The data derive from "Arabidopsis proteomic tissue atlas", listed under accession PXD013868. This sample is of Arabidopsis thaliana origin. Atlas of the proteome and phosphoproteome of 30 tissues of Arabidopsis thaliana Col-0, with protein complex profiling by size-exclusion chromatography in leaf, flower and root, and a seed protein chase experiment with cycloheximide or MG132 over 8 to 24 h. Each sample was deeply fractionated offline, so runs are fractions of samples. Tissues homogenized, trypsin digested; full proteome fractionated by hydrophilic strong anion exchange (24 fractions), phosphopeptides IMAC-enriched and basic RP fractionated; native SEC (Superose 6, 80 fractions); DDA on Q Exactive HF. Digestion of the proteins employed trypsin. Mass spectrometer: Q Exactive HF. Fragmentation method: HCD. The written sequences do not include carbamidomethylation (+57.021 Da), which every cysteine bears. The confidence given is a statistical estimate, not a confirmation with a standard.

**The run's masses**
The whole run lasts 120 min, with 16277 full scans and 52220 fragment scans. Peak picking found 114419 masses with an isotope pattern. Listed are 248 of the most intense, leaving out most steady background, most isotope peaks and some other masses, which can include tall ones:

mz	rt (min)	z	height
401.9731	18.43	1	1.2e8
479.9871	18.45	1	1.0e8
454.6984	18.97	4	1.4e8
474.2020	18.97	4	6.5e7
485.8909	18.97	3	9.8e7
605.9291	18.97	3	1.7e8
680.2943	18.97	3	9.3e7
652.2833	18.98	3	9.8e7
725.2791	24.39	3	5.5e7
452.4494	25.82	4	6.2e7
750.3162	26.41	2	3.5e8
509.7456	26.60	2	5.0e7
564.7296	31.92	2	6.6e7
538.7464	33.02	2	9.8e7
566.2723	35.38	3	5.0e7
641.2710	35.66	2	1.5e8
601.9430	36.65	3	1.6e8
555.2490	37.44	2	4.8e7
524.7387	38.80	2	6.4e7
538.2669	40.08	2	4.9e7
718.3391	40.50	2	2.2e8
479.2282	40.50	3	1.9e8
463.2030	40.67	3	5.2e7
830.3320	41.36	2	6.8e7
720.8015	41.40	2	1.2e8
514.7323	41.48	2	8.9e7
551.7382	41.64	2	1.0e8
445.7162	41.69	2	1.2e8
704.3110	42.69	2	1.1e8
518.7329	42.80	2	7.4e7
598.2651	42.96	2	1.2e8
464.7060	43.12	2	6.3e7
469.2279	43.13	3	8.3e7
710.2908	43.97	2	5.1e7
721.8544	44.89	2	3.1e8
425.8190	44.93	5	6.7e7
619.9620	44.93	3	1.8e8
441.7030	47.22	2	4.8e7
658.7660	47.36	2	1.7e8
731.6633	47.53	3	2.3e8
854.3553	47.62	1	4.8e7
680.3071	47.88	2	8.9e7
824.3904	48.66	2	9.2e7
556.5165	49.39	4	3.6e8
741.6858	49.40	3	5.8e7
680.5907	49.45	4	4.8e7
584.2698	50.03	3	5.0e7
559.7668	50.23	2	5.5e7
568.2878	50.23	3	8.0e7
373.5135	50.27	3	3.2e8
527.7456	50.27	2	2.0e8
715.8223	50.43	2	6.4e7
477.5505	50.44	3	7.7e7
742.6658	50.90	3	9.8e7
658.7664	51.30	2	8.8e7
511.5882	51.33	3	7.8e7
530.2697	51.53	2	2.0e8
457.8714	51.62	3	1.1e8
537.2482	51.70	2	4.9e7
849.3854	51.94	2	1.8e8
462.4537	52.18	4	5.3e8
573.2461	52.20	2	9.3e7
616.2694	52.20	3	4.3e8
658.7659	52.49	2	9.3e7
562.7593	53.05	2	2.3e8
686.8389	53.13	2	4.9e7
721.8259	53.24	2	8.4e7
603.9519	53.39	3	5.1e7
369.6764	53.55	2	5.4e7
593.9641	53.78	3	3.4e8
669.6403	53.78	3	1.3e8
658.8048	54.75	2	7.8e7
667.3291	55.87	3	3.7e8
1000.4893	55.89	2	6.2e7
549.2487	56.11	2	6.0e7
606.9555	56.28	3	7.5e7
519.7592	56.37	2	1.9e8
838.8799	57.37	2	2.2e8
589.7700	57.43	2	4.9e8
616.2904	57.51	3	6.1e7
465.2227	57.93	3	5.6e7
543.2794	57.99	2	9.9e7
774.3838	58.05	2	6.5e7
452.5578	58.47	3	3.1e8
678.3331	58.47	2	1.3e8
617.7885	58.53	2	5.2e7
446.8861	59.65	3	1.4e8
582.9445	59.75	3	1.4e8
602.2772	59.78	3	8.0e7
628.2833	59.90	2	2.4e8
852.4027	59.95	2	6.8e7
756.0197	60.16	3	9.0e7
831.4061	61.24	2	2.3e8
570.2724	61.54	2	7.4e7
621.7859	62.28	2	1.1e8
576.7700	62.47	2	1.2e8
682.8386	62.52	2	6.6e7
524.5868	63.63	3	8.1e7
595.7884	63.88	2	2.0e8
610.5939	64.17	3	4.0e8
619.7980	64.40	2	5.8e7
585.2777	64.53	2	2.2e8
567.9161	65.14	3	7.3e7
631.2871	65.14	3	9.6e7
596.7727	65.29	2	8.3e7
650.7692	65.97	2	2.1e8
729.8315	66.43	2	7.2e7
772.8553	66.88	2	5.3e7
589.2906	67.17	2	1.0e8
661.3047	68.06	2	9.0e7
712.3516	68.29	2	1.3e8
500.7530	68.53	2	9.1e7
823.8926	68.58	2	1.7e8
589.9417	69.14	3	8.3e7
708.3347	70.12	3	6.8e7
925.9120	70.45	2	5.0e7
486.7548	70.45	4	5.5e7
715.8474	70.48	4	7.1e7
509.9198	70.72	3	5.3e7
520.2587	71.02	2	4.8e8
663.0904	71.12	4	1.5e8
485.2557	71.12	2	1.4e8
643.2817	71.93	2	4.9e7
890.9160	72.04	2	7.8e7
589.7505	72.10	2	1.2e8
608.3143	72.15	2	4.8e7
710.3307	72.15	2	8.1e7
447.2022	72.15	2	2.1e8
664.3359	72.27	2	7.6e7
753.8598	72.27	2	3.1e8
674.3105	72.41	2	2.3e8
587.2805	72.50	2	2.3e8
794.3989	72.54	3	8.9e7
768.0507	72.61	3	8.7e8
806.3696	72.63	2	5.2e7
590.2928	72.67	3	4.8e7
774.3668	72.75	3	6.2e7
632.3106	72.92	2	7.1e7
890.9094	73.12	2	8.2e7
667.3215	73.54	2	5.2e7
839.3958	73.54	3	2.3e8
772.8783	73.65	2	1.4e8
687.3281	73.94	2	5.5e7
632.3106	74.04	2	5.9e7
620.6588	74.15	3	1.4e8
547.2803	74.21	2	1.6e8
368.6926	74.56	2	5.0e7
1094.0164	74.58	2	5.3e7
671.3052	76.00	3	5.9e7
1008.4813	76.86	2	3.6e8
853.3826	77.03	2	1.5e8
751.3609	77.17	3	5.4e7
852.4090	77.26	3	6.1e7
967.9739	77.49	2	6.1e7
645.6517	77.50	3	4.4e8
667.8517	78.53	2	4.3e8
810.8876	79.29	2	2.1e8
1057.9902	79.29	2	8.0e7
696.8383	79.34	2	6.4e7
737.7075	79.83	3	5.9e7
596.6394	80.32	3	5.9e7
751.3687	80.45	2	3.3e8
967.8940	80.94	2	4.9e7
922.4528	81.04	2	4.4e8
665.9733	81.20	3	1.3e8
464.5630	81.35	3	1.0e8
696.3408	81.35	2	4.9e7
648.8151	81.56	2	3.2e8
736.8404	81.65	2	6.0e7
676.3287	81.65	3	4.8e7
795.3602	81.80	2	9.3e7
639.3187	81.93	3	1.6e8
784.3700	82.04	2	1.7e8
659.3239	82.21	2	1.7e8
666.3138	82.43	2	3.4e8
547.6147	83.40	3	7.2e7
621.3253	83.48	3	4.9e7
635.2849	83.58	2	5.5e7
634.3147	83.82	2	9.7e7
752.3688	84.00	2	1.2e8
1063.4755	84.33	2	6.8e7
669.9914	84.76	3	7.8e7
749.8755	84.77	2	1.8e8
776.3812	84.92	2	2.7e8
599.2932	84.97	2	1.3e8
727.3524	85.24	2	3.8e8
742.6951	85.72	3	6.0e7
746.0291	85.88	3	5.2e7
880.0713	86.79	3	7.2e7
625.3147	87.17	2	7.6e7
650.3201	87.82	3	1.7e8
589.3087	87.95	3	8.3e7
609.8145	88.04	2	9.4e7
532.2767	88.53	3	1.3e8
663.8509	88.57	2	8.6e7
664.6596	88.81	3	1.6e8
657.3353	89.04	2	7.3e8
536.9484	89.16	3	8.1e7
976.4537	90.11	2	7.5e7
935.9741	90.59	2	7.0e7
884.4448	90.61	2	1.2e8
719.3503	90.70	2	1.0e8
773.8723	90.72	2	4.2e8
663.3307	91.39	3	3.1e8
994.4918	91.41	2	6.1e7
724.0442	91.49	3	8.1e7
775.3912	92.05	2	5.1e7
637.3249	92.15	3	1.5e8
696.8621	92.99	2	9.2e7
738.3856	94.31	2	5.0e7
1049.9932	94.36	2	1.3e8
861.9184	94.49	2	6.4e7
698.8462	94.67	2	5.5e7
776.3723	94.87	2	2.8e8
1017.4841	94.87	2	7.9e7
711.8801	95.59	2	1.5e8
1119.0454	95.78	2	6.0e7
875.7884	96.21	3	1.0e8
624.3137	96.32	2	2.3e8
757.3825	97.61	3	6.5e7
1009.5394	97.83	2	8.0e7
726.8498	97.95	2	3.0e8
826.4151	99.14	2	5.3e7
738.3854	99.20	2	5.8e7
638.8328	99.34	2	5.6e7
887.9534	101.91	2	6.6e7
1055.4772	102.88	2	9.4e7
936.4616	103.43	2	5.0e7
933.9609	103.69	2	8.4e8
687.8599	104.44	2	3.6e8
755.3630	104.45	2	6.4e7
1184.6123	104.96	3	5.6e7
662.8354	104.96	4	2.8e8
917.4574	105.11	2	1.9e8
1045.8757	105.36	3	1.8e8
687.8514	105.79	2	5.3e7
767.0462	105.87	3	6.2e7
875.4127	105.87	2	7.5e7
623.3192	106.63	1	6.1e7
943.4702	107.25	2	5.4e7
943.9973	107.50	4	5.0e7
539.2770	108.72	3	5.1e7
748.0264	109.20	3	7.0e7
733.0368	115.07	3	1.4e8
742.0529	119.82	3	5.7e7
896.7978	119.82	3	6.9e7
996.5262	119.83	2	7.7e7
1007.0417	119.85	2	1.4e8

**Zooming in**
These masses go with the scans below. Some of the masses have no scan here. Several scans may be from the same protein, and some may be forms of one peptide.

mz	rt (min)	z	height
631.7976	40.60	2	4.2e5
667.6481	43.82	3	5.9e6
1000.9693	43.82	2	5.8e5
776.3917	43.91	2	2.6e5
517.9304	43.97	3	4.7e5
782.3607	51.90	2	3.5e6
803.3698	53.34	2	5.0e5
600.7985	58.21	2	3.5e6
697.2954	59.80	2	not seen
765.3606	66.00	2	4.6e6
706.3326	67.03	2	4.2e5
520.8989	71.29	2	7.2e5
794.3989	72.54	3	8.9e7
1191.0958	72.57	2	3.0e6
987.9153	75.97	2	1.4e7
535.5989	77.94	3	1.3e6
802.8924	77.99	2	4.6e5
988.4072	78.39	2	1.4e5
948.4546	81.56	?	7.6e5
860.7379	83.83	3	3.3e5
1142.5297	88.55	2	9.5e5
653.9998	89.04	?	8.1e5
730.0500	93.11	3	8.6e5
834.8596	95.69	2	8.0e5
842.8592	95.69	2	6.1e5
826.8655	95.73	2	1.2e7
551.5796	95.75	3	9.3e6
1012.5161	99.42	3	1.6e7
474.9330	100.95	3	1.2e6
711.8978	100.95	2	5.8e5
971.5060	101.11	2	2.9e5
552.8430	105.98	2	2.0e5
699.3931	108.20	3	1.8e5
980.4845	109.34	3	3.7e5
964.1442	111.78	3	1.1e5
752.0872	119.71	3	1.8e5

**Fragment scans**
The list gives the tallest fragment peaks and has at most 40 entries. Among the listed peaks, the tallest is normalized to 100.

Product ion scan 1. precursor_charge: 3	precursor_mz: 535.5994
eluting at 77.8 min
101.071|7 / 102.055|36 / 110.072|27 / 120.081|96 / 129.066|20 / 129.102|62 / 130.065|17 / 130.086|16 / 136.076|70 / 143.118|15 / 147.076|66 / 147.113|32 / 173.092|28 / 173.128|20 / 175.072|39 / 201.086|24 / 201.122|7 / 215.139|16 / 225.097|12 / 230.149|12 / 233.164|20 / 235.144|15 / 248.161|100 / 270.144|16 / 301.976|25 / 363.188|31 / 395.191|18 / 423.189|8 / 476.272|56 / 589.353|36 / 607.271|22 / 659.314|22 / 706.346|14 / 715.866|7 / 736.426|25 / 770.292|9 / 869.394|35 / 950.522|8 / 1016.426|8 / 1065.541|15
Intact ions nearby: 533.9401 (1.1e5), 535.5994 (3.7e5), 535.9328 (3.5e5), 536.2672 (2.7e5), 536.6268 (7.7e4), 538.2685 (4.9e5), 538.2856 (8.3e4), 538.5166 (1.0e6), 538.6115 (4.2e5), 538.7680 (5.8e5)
Ions assigned: y1 147.113, y2 248.161, y3 363.188, y4 476.272, y5 589.353, y6 736.426, y8 950.522, y9 1065.541, y11++ 659.314, y12++ 715.866, b2 175.072, b7 770.292, b9 1016.426, y1-H2O 129.102, y1-NH3 130.086, y2-H2O 230.149, y3-H2O++ 173.092, b3-H2O 270.144, a2 147.076, internal SL-CO 173.128, internal SL 201.122, imm(H) 110.072, imm(F) 120.081
Best hit: SSLN(deam)HDDVFILDTK (95%)

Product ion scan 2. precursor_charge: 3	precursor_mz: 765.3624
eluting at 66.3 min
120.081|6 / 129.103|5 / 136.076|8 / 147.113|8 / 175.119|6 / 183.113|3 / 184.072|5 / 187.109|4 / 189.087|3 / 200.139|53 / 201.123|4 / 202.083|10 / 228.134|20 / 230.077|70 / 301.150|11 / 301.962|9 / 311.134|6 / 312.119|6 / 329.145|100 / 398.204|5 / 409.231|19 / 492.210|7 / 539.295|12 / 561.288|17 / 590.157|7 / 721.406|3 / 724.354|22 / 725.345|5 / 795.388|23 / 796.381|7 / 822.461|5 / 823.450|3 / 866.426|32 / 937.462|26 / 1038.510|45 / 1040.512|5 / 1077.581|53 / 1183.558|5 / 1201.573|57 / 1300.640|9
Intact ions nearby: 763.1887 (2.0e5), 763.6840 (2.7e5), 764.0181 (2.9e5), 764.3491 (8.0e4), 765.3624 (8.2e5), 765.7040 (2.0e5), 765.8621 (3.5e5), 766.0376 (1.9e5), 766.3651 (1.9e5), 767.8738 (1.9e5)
Ions assigned: y1 175.119, y3 409.231, y6 721.406, y7 822.461, y10 1077.581, y10++ 539.295, b2 228.134, b4-H2O 398.204, a2 200.139, internal TAQ 301.150
Best hit: NISTVDDDDEIPSATAQLPHR (90%)
Probably mixed in: NDVYTAAAYGDLEK (2+, m/z 765.36): y1 147.113, b2 230.077, b3 329.145, b4 492.210, y5 561.288, y6 724.354, y7 795.388, y8 866.426, y9 937.462, y10 1038.510, y11 1201.573, y12 1300.640

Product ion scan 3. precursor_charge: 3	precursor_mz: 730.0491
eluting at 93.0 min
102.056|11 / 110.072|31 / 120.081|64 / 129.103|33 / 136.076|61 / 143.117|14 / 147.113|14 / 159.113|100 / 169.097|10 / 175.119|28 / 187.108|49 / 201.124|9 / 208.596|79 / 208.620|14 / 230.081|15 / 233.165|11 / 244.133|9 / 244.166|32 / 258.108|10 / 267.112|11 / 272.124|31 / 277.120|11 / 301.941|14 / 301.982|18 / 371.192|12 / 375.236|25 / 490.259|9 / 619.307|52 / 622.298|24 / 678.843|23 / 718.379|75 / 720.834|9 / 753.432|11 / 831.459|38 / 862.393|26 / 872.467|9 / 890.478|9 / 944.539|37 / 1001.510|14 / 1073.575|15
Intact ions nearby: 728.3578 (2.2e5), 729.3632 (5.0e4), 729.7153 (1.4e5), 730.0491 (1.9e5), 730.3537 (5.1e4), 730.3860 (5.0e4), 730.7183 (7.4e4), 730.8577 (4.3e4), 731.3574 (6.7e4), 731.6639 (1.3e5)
Ions assigned: y1 175.119, y3 375.236, y4 490.259, y5 619.307, y6 718.379, y7 831.459, y8 944.539, y9 1073.575, y14++ 872.467, b2 187.108, b10++ 622.298, b11++ 678.843, b2-H2O 169.097, a2 159.113, internal VT 201.124, internal EQ 258.108, internal EQI 371.192, imm(E) 102.056, imm(H) 110.072, imm(Y) 136.076
Best hit: SVEQIKEHYELLVEDVTR via the M+1 peak (99%)

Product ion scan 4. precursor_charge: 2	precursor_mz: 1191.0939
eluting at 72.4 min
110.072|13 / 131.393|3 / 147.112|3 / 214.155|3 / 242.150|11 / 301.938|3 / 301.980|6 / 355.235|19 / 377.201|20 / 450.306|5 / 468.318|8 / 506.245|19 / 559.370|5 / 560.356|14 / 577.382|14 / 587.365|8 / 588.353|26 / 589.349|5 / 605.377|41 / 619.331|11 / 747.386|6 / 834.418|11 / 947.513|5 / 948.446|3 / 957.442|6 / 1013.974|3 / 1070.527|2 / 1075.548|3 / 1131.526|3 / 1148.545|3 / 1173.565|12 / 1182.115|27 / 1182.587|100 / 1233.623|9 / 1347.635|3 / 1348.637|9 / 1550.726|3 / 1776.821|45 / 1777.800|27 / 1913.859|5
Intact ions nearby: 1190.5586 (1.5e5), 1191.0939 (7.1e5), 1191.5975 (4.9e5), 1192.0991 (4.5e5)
Ions assigned: y1 147.112, y3 377.201, y4 506.245, y5 619.331, y6 747.386, y7 834.418, y8 947.513, y9 1075.548, y11 1233.623, y12 1348.637, y14 1550.726, y16 1776.821, y17 1913.859, y17++ 957.442, y18++ 1013.974, y19++ 1070.527, b2 242.150, b3 355.235, b4 468.318, b5 605.377, b10 1148.545, y17-H2O++ 948.446, b4-H2O 450.306, b5-H2O 587.365, b5-NH3 588.353, b10-NH3 1131.526, a2 214.155, a5 577.382, prec-NH3++ 1182.587, imm(H) 110.072
Best hit: QLLLHPESDDSAQLSQIETEK (99%)

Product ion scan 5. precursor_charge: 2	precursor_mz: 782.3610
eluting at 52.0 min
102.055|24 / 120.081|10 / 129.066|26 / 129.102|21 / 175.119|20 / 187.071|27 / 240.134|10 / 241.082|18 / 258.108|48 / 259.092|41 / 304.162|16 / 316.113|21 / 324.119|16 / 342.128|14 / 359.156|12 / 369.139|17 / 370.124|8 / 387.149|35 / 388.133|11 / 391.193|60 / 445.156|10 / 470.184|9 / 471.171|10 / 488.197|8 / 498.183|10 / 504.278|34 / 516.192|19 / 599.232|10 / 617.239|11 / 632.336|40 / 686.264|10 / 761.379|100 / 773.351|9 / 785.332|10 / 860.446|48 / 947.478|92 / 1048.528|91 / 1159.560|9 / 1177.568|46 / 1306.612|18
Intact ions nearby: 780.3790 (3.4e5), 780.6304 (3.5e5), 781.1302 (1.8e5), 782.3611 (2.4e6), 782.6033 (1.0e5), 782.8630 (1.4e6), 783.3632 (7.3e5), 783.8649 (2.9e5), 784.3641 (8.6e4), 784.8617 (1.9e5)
Ions assigned: y1 175.119, y2 304.162, y3 391.193, y4 504.278, y5 632.336, y6 761.379, y7 860.446, y8 947.478, y9 1048.528, y10 1177.568, y11 1306.612, b2 129.066, b3 258.108, b4 387.149, b5 516.192, b6 617.239, y10-H2O 1159.560, b4-H2O 369.139, b5-H2O 498.183, b6-H2O 599.232, b7-H2O 686.264, b8-H2O 785.332, a4 359.156, a5 488.197, prec-H2O++ 773.351, internal GE 187.071, internal EE-H2O 241.082, internal EE 259.092, internal GEE 316.113, internal EEE-H2O 370.124, internal EEE 388.133, internal GEEE 445.156, imm(E) 102.055
Best hit: AGEEETSVEQLSER (99%)

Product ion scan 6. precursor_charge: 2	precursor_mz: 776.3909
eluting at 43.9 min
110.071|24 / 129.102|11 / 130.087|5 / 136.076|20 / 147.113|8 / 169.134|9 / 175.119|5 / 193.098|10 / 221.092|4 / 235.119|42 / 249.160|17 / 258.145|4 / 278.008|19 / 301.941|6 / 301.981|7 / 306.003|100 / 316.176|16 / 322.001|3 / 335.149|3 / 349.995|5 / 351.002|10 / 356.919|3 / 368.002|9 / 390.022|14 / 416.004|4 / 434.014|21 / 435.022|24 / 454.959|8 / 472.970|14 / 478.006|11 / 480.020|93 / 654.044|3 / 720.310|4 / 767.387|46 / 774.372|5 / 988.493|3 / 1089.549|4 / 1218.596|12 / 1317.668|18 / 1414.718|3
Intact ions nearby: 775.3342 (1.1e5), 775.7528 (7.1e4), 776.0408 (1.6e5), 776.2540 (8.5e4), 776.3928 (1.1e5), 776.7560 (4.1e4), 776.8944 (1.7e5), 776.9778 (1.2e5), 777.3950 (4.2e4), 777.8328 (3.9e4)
Ions assigned: y1 175.119, y6 774.372, y9 1089.549, y10 1218.596, y11 1317.668, y12 1414.718, b2 235.119, b3-H2O 316.176, prec-H2O++ 767.387, imm(H) 110.071
Best hit: HPVETTLENVQER (99%)

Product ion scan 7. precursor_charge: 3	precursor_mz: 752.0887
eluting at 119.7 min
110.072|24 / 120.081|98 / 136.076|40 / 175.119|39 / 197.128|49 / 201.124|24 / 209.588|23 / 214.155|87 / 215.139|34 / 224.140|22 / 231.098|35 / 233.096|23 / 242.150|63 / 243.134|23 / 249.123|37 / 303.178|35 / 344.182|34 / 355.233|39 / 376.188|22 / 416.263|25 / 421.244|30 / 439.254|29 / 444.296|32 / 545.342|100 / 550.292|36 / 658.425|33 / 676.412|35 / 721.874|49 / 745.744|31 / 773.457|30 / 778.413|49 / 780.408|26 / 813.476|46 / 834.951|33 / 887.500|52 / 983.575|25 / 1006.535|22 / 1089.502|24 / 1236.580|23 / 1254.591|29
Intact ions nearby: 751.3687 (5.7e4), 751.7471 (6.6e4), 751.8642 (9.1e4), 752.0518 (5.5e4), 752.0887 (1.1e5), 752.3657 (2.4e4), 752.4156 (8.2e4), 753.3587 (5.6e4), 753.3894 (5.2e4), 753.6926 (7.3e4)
Ions assigned: y1 175.119, y3 303.178, y4 416.263, y6 676.412, y7 813.476, y9 983.575, y13++ 721.874, y14++ 778.413, y15++ 834.951, y18++ 1006.535, b2 242.150, b3 355.233, b2-H2O 224.140, b4-NH3 439.254, b14-H2O++ 780.408, a2 214.155, prec-H2O+++ 745.744, internal LT-H2O 197.128, internal LS 201.124, internal LT 215.139, internal TE 231.098, internal EI 243.134, internal LTE 344.182, imm(H) 110.072, imm(F) 120.081
Best hit: QLLTEILSQEDGIHFLLGAR via the M+1 peak (90%)

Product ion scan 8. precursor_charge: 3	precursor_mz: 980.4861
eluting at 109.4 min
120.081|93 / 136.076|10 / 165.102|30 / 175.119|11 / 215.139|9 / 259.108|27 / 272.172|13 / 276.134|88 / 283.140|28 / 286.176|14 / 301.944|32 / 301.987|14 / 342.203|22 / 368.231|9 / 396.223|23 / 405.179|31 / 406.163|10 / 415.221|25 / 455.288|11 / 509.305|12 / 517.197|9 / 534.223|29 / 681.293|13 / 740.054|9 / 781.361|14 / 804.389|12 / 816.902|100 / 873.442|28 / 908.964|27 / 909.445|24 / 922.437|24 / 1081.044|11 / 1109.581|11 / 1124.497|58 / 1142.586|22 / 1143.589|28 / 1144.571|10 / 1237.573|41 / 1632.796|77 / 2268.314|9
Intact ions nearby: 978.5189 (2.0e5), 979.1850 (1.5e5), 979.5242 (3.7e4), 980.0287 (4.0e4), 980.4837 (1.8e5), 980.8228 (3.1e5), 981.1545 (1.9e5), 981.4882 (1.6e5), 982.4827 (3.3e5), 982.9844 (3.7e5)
Ions assigned: y1 175.119, y8 922.437, y10 1124.497, y11 1237.573, y15 1632.796, y15++ 816.902, y16++ 873.442, y17++ 908.964, b2 276.134, b3 405.179, b4 534.223, b5 681.293, b2-NH3 259.108, b4-NH3 517.197, internal TL 215.139, internal PAN 283.140, internal TLA 286.176, internal IPAN 396.223, internal EEF 406.163, internal ETLA 415.221, internal PANII 509.305, imm(F) 120.081, imm(Y) 136.076
Best hit: FQEEFVETLAIPANIISDSGTHTTYR (90%)

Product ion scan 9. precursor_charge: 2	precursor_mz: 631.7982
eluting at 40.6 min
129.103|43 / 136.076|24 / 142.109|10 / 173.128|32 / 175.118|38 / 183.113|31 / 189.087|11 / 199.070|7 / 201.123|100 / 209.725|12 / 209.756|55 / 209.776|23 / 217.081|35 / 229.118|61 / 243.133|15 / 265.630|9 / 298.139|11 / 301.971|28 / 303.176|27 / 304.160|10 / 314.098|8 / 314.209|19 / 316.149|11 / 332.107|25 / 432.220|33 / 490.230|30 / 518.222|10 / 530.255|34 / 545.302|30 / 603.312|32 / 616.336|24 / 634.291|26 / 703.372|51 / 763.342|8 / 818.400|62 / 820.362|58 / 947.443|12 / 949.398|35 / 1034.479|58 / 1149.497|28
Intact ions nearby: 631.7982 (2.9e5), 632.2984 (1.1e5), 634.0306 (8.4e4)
Ions assigned: y1 175.118, y2 303.176, y3 432.220, y4 545.302, y5 616.336, y6 703.372, y7 818.400, y8 947.443, y9 1034.479, y10 1149.497, b2 229.118, b3 316.149, b3-H2O 298.139, a2 201.123, internal SE-CO 189.087, internal SE-H2O 199.070, internal SE 217.081, internal LE 243.133, internal DSE-H2O 314.098, internal DSE 332.107
Best hit: LDSEDSALEQR (99%)

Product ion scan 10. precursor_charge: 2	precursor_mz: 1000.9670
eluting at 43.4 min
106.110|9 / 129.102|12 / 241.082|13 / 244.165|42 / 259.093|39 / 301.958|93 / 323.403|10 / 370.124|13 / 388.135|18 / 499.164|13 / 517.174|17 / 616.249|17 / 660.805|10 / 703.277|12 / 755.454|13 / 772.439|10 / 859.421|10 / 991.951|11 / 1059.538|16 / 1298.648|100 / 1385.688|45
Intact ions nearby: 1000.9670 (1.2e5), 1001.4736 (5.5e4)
Ions assigned: y2 244.165, y10 1059.538, y13 1298.648, y14 1385.688, b2 259.093, b3 388.135, b4 517.174, b5 616.249, b6 703.277, y1-H2O 129.102, b2-H2O 241.082, b3-H2O 370.124, b4-H2O 499.164, prec-H2O++ 991.951
Best hit: EEEEVSPAAEASAEEAKPK (90%)

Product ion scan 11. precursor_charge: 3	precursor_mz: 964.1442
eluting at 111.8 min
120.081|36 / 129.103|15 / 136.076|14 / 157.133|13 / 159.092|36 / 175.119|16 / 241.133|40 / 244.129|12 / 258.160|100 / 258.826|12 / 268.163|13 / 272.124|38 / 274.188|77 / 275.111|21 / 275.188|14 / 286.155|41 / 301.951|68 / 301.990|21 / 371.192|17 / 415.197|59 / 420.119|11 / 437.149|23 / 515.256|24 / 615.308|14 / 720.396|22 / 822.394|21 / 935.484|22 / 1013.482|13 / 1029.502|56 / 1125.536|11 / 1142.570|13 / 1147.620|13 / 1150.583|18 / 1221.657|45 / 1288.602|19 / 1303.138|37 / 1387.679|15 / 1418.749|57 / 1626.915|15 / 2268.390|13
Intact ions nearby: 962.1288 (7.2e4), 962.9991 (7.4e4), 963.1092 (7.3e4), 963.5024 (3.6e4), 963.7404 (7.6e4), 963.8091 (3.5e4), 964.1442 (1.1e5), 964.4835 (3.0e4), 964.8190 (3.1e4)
Ions assigned: y1 175.119, y2 274.188, y5 615.308, y9 1029.502, y9++ 515.256, b2 286.155, b3 415.197, a2 258.160, internal GLP 268.163, imm(F) 120.081, imm(W) 159.092
Best hit: WVEIGNSGMFRPEMLLPM(ox)GLPEDVR via the M+1 peak (75%); WVEIGN(deam)SGMFRPEMLLPM(ox)GLPEDVR (15%)

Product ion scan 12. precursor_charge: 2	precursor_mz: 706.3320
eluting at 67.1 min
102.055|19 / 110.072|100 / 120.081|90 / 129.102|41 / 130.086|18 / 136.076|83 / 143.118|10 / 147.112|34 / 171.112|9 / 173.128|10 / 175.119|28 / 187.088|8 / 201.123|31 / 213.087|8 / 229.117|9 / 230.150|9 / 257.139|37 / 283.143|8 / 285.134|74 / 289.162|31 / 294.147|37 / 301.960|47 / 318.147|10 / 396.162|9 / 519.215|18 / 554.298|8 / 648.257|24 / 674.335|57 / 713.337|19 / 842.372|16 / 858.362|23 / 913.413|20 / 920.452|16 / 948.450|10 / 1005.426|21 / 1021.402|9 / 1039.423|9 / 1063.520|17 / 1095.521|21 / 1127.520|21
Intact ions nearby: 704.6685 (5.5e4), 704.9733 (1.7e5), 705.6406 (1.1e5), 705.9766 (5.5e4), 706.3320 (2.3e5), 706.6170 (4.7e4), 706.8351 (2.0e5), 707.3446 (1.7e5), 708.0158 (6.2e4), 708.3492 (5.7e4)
Ions assigned: y1 147.112, y2 294.147, y4 554.298, y9 1127.520, b2 285.134, b7 858.362, b8 1005.426, y1-H2O 129.102, y1-NH3 130.086, y2-CH4SO 230.150, y9-CH4SO 1063.520, b3-H2O 396.162, a2 257.139, internal VE-CO 201.123, internal VE 229.117, imm(E) 102.055, imm(H) 110.072, imm(F) 120.081
Best hit: HFEESVEFLM(ox)K (99%)

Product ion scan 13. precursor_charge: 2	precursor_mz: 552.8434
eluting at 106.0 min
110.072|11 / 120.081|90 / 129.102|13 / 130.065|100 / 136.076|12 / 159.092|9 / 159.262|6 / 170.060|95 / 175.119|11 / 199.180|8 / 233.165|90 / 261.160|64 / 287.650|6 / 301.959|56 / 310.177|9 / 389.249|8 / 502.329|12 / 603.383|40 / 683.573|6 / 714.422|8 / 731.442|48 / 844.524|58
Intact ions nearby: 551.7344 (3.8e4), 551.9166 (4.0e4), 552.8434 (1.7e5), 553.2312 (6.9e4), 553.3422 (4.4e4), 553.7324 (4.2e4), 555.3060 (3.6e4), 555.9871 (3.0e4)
Ions assigned: y1 175.119, y3 389.249, y4 502.329, y5 603.383, y6 731.442, y7 844.524, b2 261.160, y6-NH3 714.422, a2 233.165, imm(F) 120.081
Best hit: FLLQTLLTR (99%)

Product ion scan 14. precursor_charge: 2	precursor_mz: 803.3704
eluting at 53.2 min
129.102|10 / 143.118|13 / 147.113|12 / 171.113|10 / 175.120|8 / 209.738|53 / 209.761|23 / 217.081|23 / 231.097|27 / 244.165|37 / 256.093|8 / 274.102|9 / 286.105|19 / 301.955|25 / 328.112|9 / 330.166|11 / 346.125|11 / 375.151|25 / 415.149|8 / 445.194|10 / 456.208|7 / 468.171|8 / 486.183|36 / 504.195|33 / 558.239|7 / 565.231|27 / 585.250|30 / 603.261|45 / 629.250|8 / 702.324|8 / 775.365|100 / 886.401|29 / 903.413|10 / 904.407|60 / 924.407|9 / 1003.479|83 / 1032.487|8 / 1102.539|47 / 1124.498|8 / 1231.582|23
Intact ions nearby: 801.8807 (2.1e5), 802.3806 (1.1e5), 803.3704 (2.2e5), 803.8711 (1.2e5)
Ions assigned: y1 147.113, y4 565.231, y6 775.365, y7 904.407, y8 1003.479, y9 1102.539, y10 1231.582, b3 274.102, b4 375.151, b5 504.195, b6 603.261, b7 702.324, y1-H2O 129.102, y7-H2O 886.401, b3-H2O 256.093, b5-H2O 486.183, b6-H2O 585.250, internal DT 217.081, internal TE 231.097, internal DTE-H2O 328.112, internal TEV 330.166, internal DTE 346.125, internal DTEV 445.194
Best hit: ASDTEVVEPICEEK (99%)

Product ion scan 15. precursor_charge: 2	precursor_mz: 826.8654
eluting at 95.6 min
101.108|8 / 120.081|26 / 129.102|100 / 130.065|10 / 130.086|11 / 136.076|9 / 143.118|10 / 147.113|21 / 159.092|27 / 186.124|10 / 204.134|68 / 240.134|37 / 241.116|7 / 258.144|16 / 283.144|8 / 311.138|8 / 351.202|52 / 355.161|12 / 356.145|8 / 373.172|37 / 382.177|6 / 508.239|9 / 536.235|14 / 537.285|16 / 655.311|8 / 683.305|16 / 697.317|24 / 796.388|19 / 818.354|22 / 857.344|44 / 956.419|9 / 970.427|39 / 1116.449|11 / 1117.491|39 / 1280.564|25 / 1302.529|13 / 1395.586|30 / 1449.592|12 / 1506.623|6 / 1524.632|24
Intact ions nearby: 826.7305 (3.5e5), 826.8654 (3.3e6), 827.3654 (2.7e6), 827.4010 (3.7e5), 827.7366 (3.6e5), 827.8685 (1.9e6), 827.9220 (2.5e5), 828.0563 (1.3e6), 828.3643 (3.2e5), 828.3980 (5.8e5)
Ions assigned: y1 147.113, y2 204.134, y3 351.202, y4 537.285, y5 697.317, y6 857.344, y7 970.427, y8 1117.491, y9 1280.564, y10 1395.586, y11 1524.632, b2 258.144, b3 373.172, b4 536.235, b5 683.305, b6 796.388, b7 956.419, b8 1116.449, b9 1302.529, b10 1449.592, b11 1506.623, y1-H2O 129.102, y1-NH3 130.086, y2-H2O 186.124, b2-H2O 240.134, b2-NH3 241.116, b3-H2O 355.161, b3-NH3 356.145, a1 101.108, a4 508.239, a5 655.311, prec-NH3++ 818.354, internal YF-CO 283.144, internal YF 311.138, imm(F) 120.081, imm(Y) 136.076, imm(W) 159.092
Best hit: KEDYFLCCWFGK (99%)

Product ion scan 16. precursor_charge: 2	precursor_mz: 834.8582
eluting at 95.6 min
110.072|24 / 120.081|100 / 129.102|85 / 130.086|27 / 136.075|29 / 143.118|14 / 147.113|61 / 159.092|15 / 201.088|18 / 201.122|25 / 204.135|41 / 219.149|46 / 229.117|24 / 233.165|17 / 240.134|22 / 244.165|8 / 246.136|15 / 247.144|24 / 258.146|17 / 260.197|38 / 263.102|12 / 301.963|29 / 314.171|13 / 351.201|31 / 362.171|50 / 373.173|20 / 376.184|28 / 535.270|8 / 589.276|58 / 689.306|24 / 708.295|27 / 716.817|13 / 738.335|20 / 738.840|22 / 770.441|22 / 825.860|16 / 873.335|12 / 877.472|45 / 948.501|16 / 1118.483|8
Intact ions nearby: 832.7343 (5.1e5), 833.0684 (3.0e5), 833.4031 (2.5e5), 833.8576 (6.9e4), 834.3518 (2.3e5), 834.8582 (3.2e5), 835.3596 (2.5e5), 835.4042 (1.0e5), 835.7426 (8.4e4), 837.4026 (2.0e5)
Against scan 15, the neutral mass is about 15.99 Da heavier. Shared peaks include that scan's b2, b3, y1, y2 and y3. Moved by the same mass: that scan's y6 to 873.335.
Ions assigned: y1 147.113, y2 204.135, y3 351.201, y6 873.335, b2 258.146, b3 373.173, y1-H2O 129.102, y1-NH3 130.086, y4-H2O 535.270, b2-H2O 240.134, prec-H2O++ 825.860, imm(F) 120.081, imm(Y) 136.075, imm(W) 159.092
Best hit: KEDYFLCCW(ox)FGK (90%)

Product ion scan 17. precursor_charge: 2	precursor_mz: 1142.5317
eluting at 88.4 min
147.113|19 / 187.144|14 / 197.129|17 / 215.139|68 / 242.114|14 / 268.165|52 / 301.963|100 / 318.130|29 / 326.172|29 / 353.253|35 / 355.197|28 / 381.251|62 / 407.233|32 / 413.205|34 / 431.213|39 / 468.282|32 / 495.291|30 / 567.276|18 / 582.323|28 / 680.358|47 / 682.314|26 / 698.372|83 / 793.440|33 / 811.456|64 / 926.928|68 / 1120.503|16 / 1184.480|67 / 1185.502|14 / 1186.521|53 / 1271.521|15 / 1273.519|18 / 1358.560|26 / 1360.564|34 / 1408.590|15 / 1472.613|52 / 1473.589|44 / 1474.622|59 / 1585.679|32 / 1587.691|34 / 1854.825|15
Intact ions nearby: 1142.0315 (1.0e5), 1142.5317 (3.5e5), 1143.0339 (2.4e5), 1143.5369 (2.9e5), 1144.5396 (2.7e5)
Ions assigned: no assignments
Best hit: not identified

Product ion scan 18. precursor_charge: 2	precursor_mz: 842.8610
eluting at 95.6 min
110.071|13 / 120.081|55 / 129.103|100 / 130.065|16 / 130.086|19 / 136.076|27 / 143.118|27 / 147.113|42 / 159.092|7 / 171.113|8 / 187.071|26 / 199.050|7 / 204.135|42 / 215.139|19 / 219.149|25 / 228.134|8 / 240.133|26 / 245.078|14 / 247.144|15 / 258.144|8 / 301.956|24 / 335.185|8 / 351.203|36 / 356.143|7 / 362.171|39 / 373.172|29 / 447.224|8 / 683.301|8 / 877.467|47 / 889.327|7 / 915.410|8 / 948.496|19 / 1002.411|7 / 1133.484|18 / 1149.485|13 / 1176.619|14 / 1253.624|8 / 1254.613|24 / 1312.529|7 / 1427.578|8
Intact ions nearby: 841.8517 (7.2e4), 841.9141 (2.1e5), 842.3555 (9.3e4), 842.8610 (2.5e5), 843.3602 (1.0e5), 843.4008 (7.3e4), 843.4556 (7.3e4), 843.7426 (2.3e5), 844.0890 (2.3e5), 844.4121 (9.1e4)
Relative to scan 15, the neutral mass is about 31.99 Da heavier. Shared peaks include scan 15's b2, b3, b5, y1, y2 and y3. Shifted by that mass: that scan's y6 to 889.327, y7 to 1002.411, y8 to 1149.485, y9 to 1312.529, y10 to 1427.578.
Ions assigned: y1 147.113, y2 204.135, y3 351.203, y6 889.327, y7 1002.411, y8 1149.485, y9 1312.529, y10 1427.578, b2 258.144, b3 373.172, b5 683.301, y1-H2O 129.103, y1-NH3 130.086, b2-H2O 240.133, b3-NH3 356.143, internal ED 245.078, imm(F) 120.081, imm(Y) 136.076, imm(W) 159.092
Best hit: KEDYFLCCW(diox)FGK (90%)

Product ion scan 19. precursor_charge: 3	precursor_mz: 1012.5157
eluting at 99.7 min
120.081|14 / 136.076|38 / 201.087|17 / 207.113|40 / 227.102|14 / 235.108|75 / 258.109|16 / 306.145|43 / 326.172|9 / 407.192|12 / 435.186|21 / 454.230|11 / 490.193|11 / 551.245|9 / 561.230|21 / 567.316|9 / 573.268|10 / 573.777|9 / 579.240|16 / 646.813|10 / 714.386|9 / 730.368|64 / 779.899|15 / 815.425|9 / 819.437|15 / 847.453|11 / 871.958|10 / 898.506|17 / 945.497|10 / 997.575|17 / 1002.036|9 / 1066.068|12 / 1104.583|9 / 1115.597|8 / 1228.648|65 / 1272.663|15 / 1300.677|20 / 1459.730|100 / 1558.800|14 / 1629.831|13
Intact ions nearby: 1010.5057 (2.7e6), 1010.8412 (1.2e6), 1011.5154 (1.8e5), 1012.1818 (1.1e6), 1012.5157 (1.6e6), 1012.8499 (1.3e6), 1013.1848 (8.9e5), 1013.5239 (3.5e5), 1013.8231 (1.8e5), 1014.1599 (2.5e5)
Ions assigned: y7 847.453, y10 1104.583, y13 1459.730, y13++ 730.368, y14 1558.800, y14++ 779.899, y15 1629.831, y15++ 815.425, y16++ 871.958, y17++ 945.497, y18++ 1002.036, y19++ 1066.068, y20++ 1115.597, y22++ 1228.648, y24++ 1300.677, b2 235.108, b3 306.145, b4 435.186, b6 579.240, b6-H2O 561.230, a2 207.113, a4 407.192, a6 551.245, internal AE 201.087, internal PE 227.102, internal AEG 258.109, internal PEV 326.172, internal PEVQ 454.230, internal PEVQL 567.316, internal PEVQLF 714.386, imm(F) 120.081, imm(Y) 136.076
Best hit: YAAEGSPEVQLFLAVPEEGSISKDELQK via the M+1 peak (99%)

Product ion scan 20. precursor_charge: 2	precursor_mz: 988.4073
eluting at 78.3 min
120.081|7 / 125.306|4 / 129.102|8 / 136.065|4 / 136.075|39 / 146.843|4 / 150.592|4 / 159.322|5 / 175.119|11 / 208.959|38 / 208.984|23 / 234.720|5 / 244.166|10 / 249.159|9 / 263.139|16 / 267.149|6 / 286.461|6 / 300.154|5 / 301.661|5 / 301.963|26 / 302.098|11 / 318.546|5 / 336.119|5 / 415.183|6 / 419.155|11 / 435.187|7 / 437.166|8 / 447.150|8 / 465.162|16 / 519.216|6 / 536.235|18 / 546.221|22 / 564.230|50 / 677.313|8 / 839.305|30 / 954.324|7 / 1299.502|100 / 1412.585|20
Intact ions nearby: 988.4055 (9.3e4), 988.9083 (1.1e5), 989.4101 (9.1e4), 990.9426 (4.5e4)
Ions assigned: y7 839.305, y8 954.324, y11 1299.502, y12 1412.585, b3 302.098, b4 465.162, b5 564.230, b6 677.313, y1-H2O 129.102, y3-NH3 419.155, b4-H2O 447.150, b5-H2O 546.221, a4 437.166, a5 536.235, internal YV 263.139, internal GDY 336.119, internal GDYV 435.187, imm(F) 120.081, imm(Y) 136.075
Best hit: EGDYVIPTFN(deam)GECGECK (90%)

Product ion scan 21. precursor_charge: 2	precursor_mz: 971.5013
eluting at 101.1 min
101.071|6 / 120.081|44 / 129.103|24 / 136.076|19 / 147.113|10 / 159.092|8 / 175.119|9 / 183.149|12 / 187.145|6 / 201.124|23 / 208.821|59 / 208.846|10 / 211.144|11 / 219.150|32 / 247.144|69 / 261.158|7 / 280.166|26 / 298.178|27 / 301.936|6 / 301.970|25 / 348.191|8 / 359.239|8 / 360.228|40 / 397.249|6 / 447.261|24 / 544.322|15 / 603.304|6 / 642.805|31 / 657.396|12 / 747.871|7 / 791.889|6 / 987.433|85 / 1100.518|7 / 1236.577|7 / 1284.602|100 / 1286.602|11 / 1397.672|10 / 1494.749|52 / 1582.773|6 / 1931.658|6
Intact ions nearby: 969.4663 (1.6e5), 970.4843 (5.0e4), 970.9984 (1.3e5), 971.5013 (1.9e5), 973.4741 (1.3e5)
Ions assigned: y1 175.119, y3 359.239, y5 603.304, y9 987.433, y10 1100.518, y12 1284.602, y12++ 642.805, y13 1397.672, y14 1494.749, y14++ 747.871, b2 247.144, b3 360.228, b4 447.261, b5 544.322, b6 657.396, b15 1582.773, a2 219.150, internal PL-CO 183.149, internal LS 201.124, internal PL 211.144, internal FL 261.158, internal LSP-H2O 280.166, internal LSP 298.178, internal FLS 348.191, imm(F) 120.081
Best hit: VFLSPLPSLPGDDEDIAR via the M+1 peak (99%)

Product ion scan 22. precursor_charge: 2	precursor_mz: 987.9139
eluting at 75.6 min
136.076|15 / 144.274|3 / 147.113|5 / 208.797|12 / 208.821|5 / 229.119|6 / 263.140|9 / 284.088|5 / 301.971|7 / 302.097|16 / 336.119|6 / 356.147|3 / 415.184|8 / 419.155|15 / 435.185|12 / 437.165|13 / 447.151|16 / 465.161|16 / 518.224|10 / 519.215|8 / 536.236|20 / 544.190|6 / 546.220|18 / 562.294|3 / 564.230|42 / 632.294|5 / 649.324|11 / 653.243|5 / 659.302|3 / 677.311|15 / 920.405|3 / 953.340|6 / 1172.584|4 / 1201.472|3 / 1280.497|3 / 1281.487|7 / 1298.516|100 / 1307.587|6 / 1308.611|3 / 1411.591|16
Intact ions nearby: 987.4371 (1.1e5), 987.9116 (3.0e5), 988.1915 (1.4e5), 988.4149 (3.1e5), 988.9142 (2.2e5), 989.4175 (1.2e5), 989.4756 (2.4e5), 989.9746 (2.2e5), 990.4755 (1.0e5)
Compared with scan 20, this peptide measures about 0.99 Da lighter. Recurring here: scan 20's b3, b4, b5 and b6. Moved by the same mass: scan 20's y8 to 953.340, y11 to 1298.516, y12 to 1411.591.
Ions assigned: y1 147.113, y5 653.243, y8 953.340, y10 1201.472, y11 1298.516, y12 1411.591, b3 302.097, b4 465.161, b5 564.230, b6 677.311, y3-NH3 419.155, y11-H2O 1280.497, y11-NH3 1281.487, b3-H2O 284.088, b4-H2O 447.151, b5-H2O 546.220, b6-H2O 659.302, a4 437.165, a5 536.236, internal YV 263.140, internal GDY 336.119, internal GDYV 435.185, imm(Y) 136.076
Best hit: EGDYVIPTFNGECGECK (99%)

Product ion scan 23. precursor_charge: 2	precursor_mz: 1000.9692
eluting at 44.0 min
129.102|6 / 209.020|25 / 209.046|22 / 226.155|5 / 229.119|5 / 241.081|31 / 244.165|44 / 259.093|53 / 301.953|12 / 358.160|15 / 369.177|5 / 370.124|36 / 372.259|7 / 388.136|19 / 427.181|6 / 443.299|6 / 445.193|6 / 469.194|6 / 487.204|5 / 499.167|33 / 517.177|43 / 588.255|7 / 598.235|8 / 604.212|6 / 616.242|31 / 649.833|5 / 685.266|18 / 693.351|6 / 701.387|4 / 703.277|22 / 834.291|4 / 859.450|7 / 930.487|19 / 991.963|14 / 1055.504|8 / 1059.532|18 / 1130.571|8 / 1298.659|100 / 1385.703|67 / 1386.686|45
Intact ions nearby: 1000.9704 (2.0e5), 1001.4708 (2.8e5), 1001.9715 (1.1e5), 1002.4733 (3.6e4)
The same precursor as scan 10. Shared peaks include that scan's b3, b4, b5, b6, y2, y10, y13 and y14.
Ions assigned: y2 244.165, y3 372.259, y4 443.299, y6 701.387, y8 859.450, y9 930.487, y10 1059.532, y11 1130.571, y13 1298.659, y13++ 649.833, y14 1385.703, y14++ 693.351, b2 259.093, b3 388.136, b4 517.177, b5 616.242, b6 703.277, y1-H2O 129.102, y2-H2O 226.155, b2-H2O 241.081, b3-H2O 370.124, b4-H2O 499.167, b5-H2O 598.235, b6-H2O 685.266, a5 588.255, prec-H2O++ 991.963, internal EV 229.119, internal EEV 358.160, internal PAAE 369.177, internal EEVS 445.193, internal EEEV 487.204
Best hit: EEEEVSPAAEASAEEAKPK (99%)

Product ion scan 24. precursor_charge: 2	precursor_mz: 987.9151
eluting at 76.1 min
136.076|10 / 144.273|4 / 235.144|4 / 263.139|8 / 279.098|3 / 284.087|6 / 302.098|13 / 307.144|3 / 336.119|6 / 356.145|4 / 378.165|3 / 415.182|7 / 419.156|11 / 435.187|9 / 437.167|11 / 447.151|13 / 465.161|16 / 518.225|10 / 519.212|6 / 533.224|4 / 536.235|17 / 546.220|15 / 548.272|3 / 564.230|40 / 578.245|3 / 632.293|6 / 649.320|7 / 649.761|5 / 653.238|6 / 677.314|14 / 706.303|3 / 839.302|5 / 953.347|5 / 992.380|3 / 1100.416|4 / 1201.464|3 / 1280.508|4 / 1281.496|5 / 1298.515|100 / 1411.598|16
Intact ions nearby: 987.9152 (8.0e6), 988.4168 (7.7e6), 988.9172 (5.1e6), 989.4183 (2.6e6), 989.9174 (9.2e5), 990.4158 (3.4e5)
Same precursor as scan 22. Shared peaks include scan 22's b4, b5, b6, y5, y8, y10, y11 and y12.
Ions assigned: y2 307.144, y5 653.238, y7 839.302, y8 953.347, y9 1100.416, y10 1201.464, y11 1298.515, y11++ 649.761, y12 1411.598, y12++ 706.303, b3 302.098, b4 465.161, b5 564.230, b6 677.314, y3-NH3 419.156, y11-H2O 1280.508, y11-NH3 1281.496, b3-H2O 284.087, b4-H2O 447.151, b5-H2O 546.220, a4 437.167, a5 536.235, a6 649.320, internal YV-CO 235.144, internal YV 263.139, internal DY 279.098, internal GDY 336.119, internal DYV 378.165, internal GDYV 435.187, imm(Y) 136.076
Best hit: EGDYVIPTFNGECGECK (99%)

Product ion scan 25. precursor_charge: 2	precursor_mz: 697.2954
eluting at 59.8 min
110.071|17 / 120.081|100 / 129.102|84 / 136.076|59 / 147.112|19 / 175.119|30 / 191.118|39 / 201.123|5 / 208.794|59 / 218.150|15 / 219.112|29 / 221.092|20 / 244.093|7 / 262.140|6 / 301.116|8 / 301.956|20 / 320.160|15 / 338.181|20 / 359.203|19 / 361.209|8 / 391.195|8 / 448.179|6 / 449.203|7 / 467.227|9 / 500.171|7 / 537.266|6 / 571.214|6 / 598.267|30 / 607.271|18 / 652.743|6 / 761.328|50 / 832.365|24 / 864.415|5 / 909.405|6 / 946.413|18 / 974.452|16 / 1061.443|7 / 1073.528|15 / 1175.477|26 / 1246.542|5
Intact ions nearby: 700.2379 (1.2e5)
Ions assigned: y1 175.119, y2 338.181, y3 467.227, y4 598.267, y5 761.328, y6 832.365, y7 946.413, y8 1061.443, y9 1175.477, b2 219.112, b4 448.179, a2 191.118, internal AND 301.116, imm(F) 120.081, imm(Y) 136.076
Best hit: FANDNAYMEYR (99%)

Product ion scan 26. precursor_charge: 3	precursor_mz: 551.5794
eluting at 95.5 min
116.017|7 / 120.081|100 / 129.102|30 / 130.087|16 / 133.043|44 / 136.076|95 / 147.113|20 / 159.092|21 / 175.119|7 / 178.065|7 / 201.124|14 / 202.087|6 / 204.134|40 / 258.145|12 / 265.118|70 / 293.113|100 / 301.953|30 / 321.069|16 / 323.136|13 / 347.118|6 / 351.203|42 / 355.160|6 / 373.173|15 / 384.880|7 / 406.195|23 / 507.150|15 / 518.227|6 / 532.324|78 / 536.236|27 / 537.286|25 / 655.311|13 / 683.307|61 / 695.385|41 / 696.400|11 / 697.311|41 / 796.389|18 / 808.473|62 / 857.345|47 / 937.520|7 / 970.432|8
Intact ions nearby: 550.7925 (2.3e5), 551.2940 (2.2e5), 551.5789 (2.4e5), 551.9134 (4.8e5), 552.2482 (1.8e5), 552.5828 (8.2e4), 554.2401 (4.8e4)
Same neutral mass as scan 15, at another charge and at about the same time. Shared peaks include that scan's b6, y1, y2, y3, y4, y5, y6 and y7.
Ions assigned: y1 147.113, y2 204.134, y3 351.203, y4 537.286, y5 697.311, y6 857.345, y7 970.432, b2 258.145, b3 373.173, b4 536.236, b5 683.307, b6 796.389, y1-H2O 129.102, y1-NH3 130.087, b3-H2O 355.160, b4-H2O 518.227, a5 655.311, internal CC 321.069, internal CW 347.118, internal CCW 507.150, imm(F) 120.081, imm(C(cam)) 133.043, imm(Y) 136.076, imm(W) 159.092
Best hit: KEDYFLCCWFGK (99%)

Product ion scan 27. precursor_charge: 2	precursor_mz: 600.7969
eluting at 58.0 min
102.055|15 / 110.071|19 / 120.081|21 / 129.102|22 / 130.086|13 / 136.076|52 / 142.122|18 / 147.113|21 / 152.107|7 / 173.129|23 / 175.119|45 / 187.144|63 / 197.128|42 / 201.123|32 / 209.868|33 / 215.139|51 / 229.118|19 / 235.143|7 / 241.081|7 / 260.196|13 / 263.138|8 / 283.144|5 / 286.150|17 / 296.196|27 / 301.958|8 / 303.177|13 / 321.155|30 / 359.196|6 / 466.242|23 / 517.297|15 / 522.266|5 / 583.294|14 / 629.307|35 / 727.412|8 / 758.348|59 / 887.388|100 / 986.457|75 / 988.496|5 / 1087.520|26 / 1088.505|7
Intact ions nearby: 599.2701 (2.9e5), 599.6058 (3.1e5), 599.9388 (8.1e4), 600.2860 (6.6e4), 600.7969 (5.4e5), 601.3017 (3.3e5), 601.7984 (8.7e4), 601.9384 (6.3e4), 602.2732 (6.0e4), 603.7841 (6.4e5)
Ions assigned: y1 175.119, y2 303.177, y3 466.242, y4 629.307, y5 758.348, y6 887.388, y7 986.457, b2 215.139, y2-NH3 286.150, b2-H2O 197.128, b3-H2O 296.196, a2 187.144, internal TV-CO 173.129, internal TV 201.123, internal VE 229.118, imm(E) 102.055, imm(Y) 136.076
Best hit: LTVEEYYQR (99%)

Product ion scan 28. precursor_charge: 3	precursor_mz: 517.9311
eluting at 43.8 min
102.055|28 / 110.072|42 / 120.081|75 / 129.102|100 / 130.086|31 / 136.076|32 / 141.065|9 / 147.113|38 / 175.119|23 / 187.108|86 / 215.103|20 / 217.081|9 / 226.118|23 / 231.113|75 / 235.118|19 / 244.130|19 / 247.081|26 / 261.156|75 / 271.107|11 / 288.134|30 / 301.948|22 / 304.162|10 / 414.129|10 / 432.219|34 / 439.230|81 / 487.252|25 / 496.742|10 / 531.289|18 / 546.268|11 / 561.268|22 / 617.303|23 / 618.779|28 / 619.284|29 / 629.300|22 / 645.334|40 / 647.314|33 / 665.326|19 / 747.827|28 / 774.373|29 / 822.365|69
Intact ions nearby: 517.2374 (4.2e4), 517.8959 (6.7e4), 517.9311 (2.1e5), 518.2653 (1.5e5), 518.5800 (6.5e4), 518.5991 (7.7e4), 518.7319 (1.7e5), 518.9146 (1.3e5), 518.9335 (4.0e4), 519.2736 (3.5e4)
The same neutral mass as scan 6, at another charge and at about the same time. The peaks in common include that scan's b2, y1 and y6.
Ions assigned: y1 175.119, y2 304.162, y3 432.219, y4 531.289, y5 645.334, y6 774.373, b2 235.118, b6 665.326, b5-H2O 546.268, b6-H2O 647.314, imm(E) 102.055, imm(H) 110.072
Best hit: HPVETTLENVQER (99%)

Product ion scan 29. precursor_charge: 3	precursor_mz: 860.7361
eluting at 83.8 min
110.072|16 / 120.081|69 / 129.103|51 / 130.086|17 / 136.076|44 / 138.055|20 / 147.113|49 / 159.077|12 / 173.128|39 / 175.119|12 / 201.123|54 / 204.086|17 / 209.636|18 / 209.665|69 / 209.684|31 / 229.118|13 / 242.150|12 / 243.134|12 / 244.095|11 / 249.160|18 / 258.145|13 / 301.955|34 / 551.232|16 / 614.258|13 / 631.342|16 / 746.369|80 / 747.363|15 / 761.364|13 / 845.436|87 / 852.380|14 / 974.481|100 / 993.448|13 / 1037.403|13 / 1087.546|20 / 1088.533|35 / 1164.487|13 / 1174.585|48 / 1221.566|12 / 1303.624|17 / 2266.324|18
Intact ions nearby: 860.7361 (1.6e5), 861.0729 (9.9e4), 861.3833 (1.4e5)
Ions assigned: y1 147.113, y5 631.342, y6 746.369, y7 845.436, y8 974.481, y9 1087.546, y10 1174.585, y11 1303.624, b4 551.232, b6 761.364, b10 1164.487, y1-H2O 129.103, y1-NH3 130.086, y2-NH3 258.145, internal SI-CO 173.128, internal SI 201.123, internal DI 229.118, internal LQ 242.150, internal IE 243.134, internal EN 244.095, internal PLCGAD 614.258, imm(F) 120.081
Best hit: FKDCPLCGADIESIEVDENLQK (99%)

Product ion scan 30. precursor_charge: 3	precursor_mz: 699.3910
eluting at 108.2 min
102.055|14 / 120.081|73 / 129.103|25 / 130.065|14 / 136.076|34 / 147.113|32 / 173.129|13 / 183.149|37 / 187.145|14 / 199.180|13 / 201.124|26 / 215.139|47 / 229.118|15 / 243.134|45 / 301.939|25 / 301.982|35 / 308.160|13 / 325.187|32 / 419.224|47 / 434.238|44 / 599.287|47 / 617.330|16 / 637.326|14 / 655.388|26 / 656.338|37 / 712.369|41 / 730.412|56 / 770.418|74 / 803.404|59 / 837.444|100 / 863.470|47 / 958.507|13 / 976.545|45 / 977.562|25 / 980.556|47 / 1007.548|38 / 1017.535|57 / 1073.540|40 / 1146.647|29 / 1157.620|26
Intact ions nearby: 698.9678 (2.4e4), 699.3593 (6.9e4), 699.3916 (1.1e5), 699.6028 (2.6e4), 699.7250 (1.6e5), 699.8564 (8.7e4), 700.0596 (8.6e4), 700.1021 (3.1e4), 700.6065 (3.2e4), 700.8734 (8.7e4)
Ions assigned: y1 147.113, y6 656.338, y7 803.404, y9 1017.535, b6 655.388, b7 770.418, b8++ 434.238, b9 980.556, y1-H2O 129.103, imm(E) 102.055, imm(F) 120.081
Best hit: RQGSLIDPLVTLFGSVHEK (90%)

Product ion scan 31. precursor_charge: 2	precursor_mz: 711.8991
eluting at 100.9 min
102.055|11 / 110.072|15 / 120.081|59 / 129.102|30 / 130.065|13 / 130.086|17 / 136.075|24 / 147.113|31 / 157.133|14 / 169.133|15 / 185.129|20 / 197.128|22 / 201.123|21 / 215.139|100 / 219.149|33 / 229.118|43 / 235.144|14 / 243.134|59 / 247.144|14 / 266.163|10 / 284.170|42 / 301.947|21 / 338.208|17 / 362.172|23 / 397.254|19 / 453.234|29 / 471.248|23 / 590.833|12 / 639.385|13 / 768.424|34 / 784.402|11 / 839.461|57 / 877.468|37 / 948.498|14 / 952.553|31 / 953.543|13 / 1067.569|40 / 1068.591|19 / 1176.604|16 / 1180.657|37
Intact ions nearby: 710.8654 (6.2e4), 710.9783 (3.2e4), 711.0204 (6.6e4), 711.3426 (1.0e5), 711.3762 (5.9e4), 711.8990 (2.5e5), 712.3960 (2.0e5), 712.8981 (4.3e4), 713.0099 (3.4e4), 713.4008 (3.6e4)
Ions assigned: y1 147.113, y2 284.170, y3 397.254, y5 639.385, y6 768.424, y7 839.461, y8 952.553, y9 1067.569, y10 1180.657, y10++ 590.833, b2 243.134, b4 471.248, b7 784.402, y1-H2O 129.102, y1-NH3 130.086, y2-H2O 266.163, b3-H2O 338.208, b4-H2O 453.234, a1 102.055, a2 215.139, internal LA-CO 157.133, internal LA 185.129, internal LD-CO 201.123, internal LD 229.118, imm(H) 110.072
Best hit: EILDLAEEIIHK (99%)

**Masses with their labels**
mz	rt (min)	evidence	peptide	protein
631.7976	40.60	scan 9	LDSEDSALEQR	NCA1
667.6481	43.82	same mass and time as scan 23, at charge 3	EEEEVSPAAEASAEEAKPK	VLN3
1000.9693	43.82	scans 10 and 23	EEEEVSPAAEASAEEAKPK	VLN3
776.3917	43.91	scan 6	HPVETTLENVQER	GMII
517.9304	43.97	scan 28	HPVETTLENVQER	GMII
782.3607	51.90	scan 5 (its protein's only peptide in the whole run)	AGEEETSVEQLSER	YTH domain-containing family protein (Q9LVM8) (rests on one peptide)
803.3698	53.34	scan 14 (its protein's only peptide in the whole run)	ASDTEVVEPICEEK	Protein kinase superfamily protein (F4JMF4) (rests on one peptide)
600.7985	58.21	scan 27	LTVEEYYQR	GMII
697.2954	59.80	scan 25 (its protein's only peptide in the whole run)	FANDNAYMEYR	hypothetical protein (A0A7G2F838) (rests on one peptide)
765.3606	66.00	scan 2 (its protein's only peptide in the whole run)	NISTVDDDDEIPSATAQLPHR	CRK6 (rests on one peptide)
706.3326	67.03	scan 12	HFEESVEFLM(ox)K	NCA1
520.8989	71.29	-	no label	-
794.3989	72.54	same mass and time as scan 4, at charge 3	QLLLHPESDDSAQLSQIETEK	PFP-ALPHA1 (or a close relative)
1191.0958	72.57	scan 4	QLLLHPESDDSAQLSQIETEK	PFP-ALPHA1 (or a close relative)
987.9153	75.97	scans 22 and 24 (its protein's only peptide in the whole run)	EGDYVIPTFNGECGECK	At1g32780 (rests on one peptide)
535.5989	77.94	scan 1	SSLN(deam)HDDVFILDTK	VLN3
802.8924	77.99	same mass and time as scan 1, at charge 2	SSLN(deam)HDDVFILDTK	VLN3
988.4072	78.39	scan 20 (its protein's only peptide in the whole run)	EGDYVIPTFN(deam)GECGECK	At1g32780 (rests on one peptide)
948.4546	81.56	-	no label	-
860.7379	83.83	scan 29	FKDCPLCGADIESIEVDENLQK	NCA1
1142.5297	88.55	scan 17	no label	-
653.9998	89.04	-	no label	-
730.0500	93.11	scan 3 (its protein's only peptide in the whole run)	SVEQIKEHYELLVEDVTR via the M+1 peak	SRM1 (rests on one peptide)
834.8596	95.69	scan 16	KEDYFLCCW(ox)FGK	VLN3
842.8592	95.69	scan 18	KEDYFLCCW(diox)FGK	VLN3
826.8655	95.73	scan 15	KEDYFLCCWFGK	VLN3
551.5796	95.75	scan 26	KEDYFLCCWFGK	VLN3
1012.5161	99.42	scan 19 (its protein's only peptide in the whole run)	YAAEGSPEVQLFLAVPEEGSISKDELQK via the M+1 peak	At4g39280 (rests on one peptide)
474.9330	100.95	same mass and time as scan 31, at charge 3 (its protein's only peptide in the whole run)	EILDLAEEIIHK	At1g67690 (rests on one peptide)
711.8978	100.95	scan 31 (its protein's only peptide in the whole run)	EILDLAEEIIHK	At1g67690 (rests on one peptide)
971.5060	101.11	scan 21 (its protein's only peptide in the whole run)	VFLSPLPSLPGDDEDIAR via the M+1 peak	hypothetical protein (A0A7G2E7W8) (rests on one peptide)
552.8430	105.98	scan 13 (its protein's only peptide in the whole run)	FLLQTLLTR	ARPC2A (rests on one peptide)
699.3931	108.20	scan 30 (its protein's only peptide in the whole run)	RQGSLIDPLVTLFGSVHEK	MSSP2 (rests on one peptide)
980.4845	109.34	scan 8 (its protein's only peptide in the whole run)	FQEEFVETLAIPANIISDSGTHTTYR	FRS9 (rests on one peptide)
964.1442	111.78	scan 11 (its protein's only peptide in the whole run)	WVEIGNSGMFRPEMLLPM(ox)GLPEDVR via the M+1 peak (uncertain)	At4g39280 (rests on one peptide)
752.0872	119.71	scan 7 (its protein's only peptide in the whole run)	QLLTEILSQEDGIHFLLGAR via the M+1 peak	NUP93B (rests on one peptide)

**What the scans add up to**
- Scans 1, 10, 15, 16, 18, 23 and 26: 3 peptides of Villin-3 (VLN3, O81645). These scans cover residues 160-173, 433-444 and 875-893 of its 965 residues.
- Scans 6, 27 and 28: 2 peptides of Alpha-mannosidase 2 (GMII, Q9LFR0). These scans cover residues 169-177 and 375-387 of its 1173 residues.
- Scans 9, 12 and 29: 3 peptides of Protein NCA1 (NCA1, Q9M2V1). These scans cover residues 136-157, 269-279 and 375-385 of its 405 residues.
- Scans 11 and 19: 2 peptides of Phenylalanine--tRNA ligase alpha subunit, cytoplasmic (At4g39280, Q9T034). These scans cover residues 65-92 and 417-441 of its 485 residues.